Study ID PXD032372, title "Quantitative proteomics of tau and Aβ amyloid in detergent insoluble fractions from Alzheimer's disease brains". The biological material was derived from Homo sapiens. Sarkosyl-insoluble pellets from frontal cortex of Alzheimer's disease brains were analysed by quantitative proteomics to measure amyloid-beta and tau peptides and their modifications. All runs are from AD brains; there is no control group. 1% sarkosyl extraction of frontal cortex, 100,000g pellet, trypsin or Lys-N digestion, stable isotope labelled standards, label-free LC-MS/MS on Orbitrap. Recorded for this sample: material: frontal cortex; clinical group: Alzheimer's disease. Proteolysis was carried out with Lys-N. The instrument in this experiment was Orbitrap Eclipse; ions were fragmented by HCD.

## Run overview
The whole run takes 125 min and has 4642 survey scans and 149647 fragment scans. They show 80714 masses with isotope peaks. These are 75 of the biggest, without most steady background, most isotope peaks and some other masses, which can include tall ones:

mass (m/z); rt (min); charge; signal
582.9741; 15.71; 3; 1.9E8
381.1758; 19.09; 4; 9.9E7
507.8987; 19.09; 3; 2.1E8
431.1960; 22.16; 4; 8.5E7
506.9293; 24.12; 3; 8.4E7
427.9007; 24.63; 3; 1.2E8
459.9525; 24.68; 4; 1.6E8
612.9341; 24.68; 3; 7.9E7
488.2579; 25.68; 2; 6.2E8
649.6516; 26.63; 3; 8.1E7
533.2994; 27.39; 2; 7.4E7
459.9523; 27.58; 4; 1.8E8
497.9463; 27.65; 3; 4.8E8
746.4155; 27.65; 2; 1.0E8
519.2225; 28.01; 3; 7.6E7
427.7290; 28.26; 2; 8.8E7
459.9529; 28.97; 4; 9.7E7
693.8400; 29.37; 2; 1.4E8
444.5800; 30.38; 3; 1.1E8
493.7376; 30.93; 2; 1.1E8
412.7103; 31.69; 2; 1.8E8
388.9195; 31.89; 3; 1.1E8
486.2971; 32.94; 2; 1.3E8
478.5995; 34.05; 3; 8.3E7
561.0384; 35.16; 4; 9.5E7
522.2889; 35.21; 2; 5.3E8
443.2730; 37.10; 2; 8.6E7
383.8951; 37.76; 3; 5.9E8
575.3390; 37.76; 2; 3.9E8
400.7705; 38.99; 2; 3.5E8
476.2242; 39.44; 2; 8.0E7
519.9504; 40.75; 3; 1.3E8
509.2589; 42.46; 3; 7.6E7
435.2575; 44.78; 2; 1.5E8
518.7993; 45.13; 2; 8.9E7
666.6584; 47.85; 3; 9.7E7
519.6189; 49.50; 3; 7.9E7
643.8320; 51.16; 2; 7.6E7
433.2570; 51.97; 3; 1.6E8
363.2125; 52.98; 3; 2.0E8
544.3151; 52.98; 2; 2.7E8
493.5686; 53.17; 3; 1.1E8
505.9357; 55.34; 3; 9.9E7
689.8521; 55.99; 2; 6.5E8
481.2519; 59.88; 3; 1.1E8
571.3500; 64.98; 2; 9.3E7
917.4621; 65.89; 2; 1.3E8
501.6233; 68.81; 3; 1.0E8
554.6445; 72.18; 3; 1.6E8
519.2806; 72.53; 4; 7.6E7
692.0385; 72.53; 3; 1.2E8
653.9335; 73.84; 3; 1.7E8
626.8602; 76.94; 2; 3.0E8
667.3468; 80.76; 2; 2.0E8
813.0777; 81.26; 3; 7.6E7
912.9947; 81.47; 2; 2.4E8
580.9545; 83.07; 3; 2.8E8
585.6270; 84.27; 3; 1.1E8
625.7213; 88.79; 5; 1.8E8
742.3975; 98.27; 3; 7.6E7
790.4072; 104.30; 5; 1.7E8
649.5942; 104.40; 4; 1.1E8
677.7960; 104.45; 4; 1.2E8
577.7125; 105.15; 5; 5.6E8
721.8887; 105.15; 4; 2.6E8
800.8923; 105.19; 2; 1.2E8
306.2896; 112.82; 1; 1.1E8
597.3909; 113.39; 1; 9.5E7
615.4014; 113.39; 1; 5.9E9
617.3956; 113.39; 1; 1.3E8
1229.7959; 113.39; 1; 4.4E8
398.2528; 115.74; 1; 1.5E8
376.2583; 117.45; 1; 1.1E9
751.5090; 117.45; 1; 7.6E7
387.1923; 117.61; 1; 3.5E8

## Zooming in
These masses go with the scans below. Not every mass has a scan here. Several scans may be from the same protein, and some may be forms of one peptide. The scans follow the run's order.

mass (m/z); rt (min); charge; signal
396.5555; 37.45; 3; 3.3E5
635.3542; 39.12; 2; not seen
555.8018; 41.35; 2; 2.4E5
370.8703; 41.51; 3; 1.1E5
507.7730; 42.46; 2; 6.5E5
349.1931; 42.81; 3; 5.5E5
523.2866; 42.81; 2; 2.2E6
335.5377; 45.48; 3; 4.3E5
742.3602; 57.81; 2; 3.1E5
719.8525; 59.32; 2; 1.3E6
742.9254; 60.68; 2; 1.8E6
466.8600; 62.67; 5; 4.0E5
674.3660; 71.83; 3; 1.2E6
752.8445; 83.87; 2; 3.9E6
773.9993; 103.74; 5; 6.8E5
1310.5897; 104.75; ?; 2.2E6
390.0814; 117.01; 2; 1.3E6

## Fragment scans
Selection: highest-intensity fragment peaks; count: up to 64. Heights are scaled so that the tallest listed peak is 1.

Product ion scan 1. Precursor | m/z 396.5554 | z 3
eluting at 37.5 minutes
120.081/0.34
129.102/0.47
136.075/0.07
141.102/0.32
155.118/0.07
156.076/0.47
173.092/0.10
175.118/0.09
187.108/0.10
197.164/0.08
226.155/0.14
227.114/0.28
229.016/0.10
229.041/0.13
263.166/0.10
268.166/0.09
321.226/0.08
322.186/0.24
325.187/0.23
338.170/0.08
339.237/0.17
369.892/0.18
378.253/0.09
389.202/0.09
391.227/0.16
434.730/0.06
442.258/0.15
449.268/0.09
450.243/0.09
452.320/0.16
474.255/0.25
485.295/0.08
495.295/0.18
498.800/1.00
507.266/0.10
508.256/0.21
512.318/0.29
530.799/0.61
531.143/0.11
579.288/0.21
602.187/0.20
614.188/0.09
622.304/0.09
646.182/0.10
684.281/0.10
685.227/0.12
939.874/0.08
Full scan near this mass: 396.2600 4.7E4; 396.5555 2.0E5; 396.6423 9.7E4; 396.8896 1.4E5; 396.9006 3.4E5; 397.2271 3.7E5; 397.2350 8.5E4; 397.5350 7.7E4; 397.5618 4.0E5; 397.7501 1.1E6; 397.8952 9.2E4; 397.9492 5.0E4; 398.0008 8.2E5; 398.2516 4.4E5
Assigned peaks: y1 175.118; y2 322.186; y3 450.243; y4 507.266; b2 226.155; b3 339.237; b4 452.320; b3-18 321.226; Imm-F 120.081
Rank 1: KPLLNDGQFR
Conf.: near certain
Next best: none

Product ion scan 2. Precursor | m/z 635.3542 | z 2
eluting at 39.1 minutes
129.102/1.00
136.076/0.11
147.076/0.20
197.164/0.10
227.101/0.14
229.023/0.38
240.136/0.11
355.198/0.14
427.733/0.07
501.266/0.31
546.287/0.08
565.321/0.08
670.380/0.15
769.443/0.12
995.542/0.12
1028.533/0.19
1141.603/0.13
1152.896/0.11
Assigned peaks: y1 147.076; y4 501.266; y9 1028.533; y10 1141.603; b6 670.380; b7 769.443; b9 995.542; internal PEK 355.198
Rank 1: KIALEDVPEKQ
Conf.: near certain
Next best: none

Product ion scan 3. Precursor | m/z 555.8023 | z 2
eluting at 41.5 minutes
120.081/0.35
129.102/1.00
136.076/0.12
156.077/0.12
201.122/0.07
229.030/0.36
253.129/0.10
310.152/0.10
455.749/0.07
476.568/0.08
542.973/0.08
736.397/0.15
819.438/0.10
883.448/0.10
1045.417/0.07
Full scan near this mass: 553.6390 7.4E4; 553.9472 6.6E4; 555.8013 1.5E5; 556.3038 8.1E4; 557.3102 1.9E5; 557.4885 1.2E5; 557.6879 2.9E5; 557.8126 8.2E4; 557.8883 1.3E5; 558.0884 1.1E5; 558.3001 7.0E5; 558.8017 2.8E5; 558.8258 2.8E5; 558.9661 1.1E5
Assigned peaks: y1 156.077; y2 253.129; y3 310.152; y7 736.397; y8 883.448; y8-64 819.438
Rank 1: KVM(+15.99)ALELGPH
Conf.: near certain
Next best: none

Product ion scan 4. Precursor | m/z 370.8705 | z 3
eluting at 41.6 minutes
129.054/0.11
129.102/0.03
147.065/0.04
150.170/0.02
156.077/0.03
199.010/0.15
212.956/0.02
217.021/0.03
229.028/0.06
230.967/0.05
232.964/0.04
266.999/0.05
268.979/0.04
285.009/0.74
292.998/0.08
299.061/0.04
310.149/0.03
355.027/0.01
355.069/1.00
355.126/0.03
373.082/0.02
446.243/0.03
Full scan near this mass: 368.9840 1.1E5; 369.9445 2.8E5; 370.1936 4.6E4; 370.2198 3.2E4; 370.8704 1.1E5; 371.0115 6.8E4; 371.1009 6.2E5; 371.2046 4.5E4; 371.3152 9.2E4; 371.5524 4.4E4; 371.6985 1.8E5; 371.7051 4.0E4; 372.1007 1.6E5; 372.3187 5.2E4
Assigned peaks: y1 156.077; y3 310.149; b4 446.243
Rank 1: KVM(+15.99)ALELGPH
Conf.: very likely
Next best: none

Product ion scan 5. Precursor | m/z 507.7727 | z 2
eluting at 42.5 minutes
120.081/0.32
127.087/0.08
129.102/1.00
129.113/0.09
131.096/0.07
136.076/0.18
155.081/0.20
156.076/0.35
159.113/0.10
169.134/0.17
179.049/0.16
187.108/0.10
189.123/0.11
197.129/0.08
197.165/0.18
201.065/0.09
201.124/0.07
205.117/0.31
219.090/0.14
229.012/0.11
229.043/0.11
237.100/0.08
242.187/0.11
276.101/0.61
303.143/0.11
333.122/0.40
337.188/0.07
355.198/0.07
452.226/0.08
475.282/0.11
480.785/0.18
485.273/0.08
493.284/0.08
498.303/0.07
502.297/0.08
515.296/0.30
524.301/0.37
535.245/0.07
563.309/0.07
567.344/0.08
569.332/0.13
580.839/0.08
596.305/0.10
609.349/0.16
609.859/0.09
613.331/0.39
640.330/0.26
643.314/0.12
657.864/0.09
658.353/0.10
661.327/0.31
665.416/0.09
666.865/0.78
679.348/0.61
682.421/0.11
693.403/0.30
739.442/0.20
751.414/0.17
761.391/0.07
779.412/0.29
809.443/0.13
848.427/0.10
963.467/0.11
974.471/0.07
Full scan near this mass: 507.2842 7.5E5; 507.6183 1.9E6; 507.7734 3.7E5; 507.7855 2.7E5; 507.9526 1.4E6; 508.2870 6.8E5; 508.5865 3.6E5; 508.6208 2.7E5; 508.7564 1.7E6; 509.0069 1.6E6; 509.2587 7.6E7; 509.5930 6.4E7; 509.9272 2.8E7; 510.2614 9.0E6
Assigned peaks: y1 179.049; y2 276.101; y3 333.122; b4 498.303; b5 569.332; b6 682.421; b7 739.442
Rank 1: KQQLAIGPC(+57.02)
Conf.: very likely
Next best: none

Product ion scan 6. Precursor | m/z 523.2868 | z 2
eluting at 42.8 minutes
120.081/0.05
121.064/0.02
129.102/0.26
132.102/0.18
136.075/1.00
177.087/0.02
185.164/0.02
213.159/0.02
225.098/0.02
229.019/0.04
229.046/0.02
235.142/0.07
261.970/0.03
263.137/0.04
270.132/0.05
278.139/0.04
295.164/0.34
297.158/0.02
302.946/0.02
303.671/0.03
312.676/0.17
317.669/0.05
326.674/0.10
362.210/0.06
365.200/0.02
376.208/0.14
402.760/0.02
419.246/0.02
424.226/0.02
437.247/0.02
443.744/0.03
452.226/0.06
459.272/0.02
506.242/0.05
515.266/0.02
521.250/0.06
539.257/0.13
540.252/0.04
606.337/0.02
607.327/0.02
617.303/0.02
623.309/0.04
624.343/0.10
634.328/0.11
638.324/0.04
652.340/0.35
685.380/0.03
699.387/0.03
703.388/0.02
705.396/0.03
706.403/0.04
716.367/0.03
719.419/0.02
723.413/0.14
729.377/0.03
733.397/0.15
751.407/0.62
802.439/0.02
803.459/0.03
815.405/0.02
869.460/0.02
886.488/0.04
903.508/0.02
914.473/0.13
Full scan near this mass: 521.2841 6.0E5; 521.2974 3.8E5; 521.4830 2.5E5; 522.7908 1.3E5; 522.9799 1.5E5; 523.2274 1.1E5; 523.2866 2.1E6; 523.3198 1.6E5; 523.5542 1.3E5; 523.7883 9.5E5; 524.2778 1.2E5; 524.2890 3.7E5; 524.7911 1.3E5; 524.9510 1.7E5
Assigned peaks: y1 132.102; y2 295.164; b4 452.226; b5 539.257; b5^2 270.132; b6 652.340; b6^2 326.674; b7 751.407; b7^2 376.208; b8 914.473; b3-18 297.158; b5-18 521.250; b6-18 634.328; b6-18^2 317.669; b7-18 733.397; a4 424.226; a6 624.343; a7 723.413; internal IV-28 185.164; internal IV 213.159; internal HS 225.098; internal VY-28 235.142; internal VY 263.137; internal HSIV 437.247; Imm-Y 136.075
Rank 1: KGEHSIVYL
Conf.: near certain
Next best: none

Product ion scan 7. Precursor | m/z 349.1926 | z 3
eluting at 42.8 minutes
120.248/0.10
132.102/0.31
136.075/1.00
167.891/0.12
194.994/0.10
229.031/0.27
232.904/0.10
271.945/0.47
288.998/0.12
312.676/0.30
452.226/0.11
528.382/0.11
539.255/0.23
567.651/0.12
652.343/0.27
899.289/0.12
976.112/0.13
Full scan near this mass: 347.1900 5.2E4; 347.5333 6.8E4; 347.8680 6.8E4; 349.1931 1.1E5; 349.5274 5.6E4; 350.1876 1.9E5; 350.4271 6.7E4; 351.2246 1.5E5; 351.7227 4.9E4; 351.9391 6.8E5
Same neutral mass as scan 6, in a different charge state and at about the same time. Shared peaks include scan 6's b4, b5, b6 and y1.
Assigned peaks: y1 132.102; b4 452.226; b5 539.255; b6 652.343; Imm-Y 136.075
Rank 1: KGEHSIVYL
Conf.: near certain
Next best: none

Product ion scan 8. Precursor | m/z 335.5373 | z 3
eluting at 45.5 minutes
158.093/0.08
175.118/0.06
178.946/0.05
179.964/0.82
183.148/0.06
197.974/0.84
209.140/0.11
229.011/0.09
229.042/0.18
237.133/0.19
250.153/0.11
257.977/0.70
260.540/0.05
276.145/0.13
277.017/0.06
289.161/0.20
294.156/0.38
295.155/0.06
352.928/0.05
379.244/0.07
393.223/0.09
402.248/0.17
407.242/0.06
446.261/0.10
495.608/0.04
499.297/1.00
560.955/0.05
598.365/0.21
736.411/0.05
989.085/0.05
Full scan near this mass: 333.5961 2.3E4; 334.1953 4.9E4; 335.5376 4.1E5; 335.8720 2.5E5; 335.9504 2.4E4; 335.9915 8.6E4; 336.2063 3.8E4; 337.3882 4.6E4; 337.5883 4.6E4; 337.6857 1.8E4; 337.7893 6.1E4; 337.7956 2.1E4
Assigned peaks: y1 175.118; y3 289.161; y4 402.248; y5 499.297; y5^2 250.153; y6 598.365; y9^2 446.261; b4 407.242; y1-17 158.093; a4 379.244; internal GVH 294.156; internal GVHV 393.223
Rank 1: IGVHVPLGGR
Conf.: near certain
Next best: none

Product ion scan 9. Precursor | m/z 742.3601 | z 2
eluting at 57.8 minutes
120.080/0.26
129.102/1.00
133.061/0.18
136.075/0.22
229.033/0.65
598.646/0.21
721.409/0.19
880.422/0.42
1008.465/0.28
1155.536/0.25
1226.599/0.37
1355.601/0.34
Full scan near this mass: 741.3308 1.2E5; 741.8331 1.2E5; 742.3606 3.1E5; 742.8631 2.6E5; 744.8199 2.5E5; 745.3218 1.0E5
Assigned peaks: y8 880.422; y9 1008.465; y10 1155.536; y11 1226.599; y12 1355.601; Imm-F 120.080
Rank 1: KEAFQLFDRTGDG
Conf.: very likely
Next best: none

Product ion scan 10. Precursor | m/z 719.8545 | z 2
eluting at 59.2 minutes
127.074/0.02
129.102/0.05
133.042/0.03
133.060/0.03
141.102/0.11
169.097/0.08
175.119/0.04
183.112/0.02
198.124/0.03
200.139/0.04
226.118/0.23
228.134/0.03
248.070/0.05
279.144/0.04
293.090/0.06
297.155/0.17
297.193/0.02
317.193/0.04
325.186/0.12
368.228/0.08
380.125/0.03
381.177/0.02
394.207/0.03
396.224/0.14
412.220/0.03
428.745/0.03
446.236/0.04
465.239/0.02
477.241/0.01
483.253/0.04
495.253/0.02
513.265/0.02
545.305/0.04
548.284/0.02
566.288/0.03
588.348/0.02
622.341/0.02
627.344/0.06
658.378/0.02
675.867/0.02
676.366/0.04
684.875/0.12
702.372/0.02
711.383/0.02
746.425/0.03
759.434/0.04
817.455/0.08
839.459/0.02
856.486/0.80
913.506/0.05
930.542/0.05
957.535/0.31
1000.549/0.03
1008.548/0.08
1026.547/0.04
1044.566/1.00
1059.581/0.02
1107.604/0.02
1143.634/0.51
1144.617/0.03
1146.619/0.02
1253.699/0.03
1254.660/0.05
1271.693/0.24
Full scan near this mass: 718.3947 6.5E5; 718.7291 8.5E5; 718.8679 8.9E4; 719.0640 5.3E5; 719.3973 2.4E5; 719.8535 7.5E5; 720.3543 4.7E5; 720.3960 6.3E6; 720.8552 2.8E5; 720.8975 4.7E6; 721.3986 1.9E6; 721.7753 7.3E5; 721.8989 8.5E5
Assigned peaks: y1 133.060; y2 293.090; y3 380.125; b5 588.348; b7 746.425; b8 817.455; b9 930.542; b10 1059.581; b11 1146.619; b9-17 913.506; Imm-C(cam) 133.042
Rank 1: KLQAFSAAIESC(+57.02)N
Conf.: very likely
Next best: none

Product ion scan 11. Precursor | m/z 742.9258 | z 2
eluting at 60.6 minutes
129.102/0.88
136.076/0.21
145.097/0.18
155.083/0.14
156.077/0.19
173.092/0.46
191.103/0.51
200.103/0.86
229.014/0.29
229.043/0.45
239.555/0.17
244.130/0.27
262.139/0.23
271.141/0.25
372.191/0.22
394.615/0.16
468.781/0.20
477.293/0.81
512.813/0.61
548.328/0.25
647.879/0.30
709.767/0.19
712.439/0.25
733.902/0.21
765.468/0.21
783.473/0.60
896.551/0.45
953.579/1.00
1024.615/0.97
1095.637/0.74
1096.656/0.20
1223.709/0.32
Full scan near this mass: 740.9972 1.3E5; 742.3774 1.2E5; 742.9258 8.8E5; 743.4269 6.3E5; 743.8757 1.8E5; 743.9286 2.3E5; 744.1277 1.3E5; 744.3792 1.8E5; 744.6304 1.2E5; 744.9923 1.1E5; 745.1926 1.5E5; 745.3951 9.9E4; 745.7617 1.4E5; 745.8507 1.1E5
Assigned peaks: y2 191.103; y3 262.139; b6 712.439; b7 783.473; b8 896.551; b9 953.579; b9^2 477.293; b10 1024.615; b10^2 512.813; b11 1095.637; b11^2 548.328; b12 1223.709; b13^2 647.879; y2-18 173.092; y3-18 244.130; y4-18 372.191; b7-18 765.468; b9-17^2 468.781; internal AQ 200.103; internal AAQ 271.141
Rank 1: KIQQLTALGAAQATA
Conf.: near certain
Next best: none

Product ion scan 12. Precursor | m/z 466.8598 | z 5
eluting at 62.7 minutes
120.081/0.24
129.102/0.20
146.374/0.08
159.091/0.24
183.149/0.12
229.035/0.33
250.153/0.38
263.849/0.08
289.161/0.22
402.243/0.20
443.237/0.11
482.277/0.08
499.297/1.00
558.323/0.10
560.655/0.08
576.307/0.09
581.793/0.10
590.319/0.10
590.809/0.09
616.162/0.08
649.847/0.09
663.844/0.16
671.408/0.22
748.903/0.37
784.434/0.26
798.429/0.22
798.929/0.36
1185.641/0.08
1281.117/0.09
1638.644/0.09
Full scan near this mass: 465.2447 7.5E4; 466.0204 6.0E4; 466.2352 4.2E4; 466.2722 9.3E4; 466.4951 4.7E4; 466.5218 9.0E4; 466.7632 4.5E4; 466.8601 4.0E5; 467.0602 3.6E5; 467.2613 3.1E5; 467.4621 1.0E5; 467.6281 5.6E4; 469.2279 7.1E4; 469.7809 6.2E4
Against scan 8, the neutral mass is about 1325.67 Da heavier. The peaks in common include that scan's y3, y4, y5 and y5^2.
Assigned peaks: y3 289.161; y4 402.243; y5 499.297; y5^2 250.153; b10^2 590.319; b11^2 663.844; b13^2 748.903; b14^2 798.429; y5-17 482.277; b10-17^2 581.793; Imm-F 120.081; b14^2 isotope 798.929
Rank 1: KEDLEGHRTLFIGVHVPLGGR
Conf.: very likely
Next best: none

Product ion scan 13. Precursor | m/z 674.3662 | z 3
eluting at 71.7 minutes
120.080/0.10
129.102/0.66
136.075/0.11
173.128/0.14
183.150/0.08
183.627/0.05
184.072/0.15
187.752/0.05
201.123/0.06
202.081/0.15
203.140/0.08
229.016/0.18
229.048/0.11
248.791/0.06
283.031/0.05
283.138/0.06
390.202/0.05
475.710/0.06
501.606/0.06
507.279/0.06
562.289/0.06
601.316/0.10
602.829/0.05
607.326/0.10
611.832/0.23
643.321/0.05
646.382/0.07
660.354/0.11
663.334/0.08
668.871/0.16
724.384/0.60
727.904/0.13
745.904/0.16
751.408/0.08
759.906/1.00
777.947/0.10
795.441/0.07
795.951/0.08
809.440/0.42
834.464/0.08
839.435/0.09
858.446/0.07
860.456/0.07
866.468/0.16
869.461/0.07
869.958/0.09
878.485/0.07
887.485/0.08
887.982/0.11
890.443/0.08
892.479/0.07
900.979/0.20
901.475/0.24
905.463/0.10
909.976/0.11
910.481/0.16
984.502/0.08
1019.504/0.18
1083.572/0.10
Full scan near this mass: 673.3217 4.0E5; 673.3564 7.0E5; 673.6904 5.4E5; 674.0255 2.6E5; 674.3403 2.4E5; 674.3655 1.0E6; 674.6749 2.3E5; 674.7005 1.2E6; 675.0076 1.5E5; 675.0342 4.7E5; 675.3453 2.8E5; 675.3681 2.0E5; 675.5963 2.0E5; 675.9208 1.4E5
Assigned peaks: y2 203.140; b11^2 611.832; b12^2 660.354; b13^2 724.384; b14^2 759.906; b15^2 809.440; b16^2 866.468; b17^2 909.976; b11-18^2 602.829; b17-18^2 900.979; b17-17^2 901.475; internal LS-28 173.128; internal NS-18 184.072; internal LS 201.123; internal NS 202.081; Imm-F 120.080; b17^2 isotope 910.481
Rank 1: KALTTM(+15.99)GFRLSPQAVNSIA
Conf.: very likely
Next best: none

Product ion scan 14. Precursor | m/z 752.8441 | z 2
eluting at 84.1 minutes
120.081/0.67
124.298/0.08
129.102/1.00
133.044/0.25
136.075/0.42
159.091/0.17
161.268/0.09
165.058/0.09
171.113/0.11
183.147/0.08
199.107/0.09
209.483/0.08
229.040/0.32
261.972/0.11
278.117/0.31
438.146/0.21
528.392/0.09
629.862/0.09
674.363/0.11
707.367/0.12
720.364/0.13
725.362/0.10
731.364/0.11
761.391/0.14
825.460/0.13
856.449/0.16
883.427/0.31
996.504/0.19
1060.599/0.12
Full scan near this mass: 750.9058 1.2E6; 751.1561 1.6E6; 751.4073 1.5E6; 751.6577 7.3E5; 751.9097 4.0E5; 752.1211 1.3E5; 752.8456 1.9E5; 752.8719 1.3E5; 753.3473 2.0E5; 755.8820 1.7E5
Assigned peaks: y2 278.117; y3 438.146; b6 720.364; b7 883.427; b8 996.504; Imm-F 120.081; Imm-C(cam) 133.044; Imm-Y 136.075
Rank 1: KITFDDYIAC(+57.02)C(+57.02)V
Conf.: very likely
Next best: none

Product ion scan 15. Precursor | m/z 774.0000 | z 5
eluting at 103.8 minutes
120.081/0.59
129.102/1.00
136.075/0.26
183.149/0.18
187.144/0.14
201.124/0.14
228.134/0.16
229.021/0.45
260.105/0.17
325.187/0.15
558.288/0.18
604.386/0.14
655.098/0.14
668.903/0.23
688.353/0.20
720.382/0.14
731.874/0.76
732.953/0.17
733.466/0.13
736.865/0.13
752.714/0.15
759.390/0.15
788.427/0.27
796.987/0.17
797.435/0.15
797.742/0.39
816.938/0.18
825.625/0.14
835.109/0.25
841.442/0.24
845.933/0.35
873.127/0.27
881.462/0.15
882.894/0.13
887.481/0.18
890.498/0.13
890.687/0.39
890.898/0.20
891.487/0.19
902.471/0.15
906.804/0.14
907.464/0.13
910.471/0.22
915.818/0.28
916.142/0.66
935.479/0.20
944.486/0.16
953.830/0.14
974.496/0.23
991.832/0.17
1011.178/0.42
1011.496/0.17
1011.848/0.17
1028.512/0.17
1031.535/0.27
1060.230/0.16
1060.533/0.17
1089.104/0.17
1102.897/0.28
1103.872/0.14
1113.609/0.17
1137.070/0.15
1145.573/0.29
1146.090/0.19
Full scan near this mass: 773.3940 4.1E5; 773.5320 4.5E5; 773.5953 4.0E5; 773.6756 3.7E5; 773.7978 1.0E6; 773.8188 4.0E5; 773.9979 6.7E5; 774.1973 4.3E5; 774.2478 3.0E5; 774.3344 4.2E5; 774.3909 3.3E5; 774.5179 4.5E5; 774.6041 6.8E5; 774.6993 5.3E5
Assigned peaks: y12^2 731.874; y14^2 845.933; y15^2 902.471; b6 788.427; b13^2 816.938; b14^2 881.462; b16^2 974.496; b17^2 1031.535; b19^2 1145.573; b23^3 907.464; b19-17^2 1137.070; Imm-F 120.081; Imm-Y 136.075
Rank 1: KLFDQRELRFEIGEGENLDLPYGLERAIQRME as its M+1 isotope
Conf.: very likely
Next best: none

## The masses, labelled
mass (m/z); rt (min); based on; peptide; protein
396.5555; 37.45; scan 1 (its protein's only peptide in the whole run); KPLLNDGQFR; CPT2 (rests on one peptide)
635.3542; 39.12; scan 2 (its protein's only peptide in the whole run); KIALEDVPEKQ; RNMT (rests on one peptide)
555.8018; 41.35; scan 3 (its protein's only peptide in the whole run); KVM(+15.99)ALELGPH; DCXR (rests on one peptide)
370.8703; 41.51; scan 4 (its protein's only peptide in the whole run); KVM(+15.99)ALELGPH; DCXR (rests on one peptide)
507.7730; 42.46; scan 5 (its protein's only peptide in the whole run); KQQLAIGPC(+57.02); AGAP3 (rests on one peptide)
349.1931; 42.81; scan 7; KGEHSIVYL; FKBP4
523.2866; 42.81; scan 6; KGEHSIVYL; FKBP4
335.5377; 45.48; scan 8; IGVHVPLGGR; SLC4A10
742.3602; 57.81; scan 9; KEAFQLFDRTGDG; MYL6
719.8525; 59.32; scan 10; KLQAFSAAIESC(+57.02)N; FKBP4
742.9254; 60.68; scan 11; KIQQLTALGAAQATA; PFDN5
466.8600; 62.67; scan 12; KEDLEGHRTLFIGVHVPLGGR; SLC4A10
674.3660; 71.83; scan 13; KALTTM(+15.99)GFRLSPQAVNSIA; SRI
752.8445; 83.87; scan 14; KITFDDYIAC(+57.02)C(+57.02)V; SRI
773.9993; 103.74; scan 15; KLFDQRELRFEIGEGENLDLPYGLERAIQRME as its M+1 isotope; FKBP4
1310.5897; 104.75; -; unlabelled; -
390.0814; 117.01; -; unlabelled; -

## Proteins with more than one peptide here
- Scans 6, 7, 10 and 15: 3 peptides of Peptidyl-prolyl cis-trans isomerase FKBP4 (FKBP4, Q02790). These scans cover residues 181-221 and 331-343 of its 459 residues.
- Scans 8 and 12: 2 peptides of Sodium-driven chloride bicarbonate exchanger (SLC4A10, Q6U841). These scans cover residues 39-59 of its 1118 residues.
- Scans 13 and 14: 2 peptides of Sorcin (SRI, P30626). These scans cover residues 127-145 and 153-164 of its 198 residues.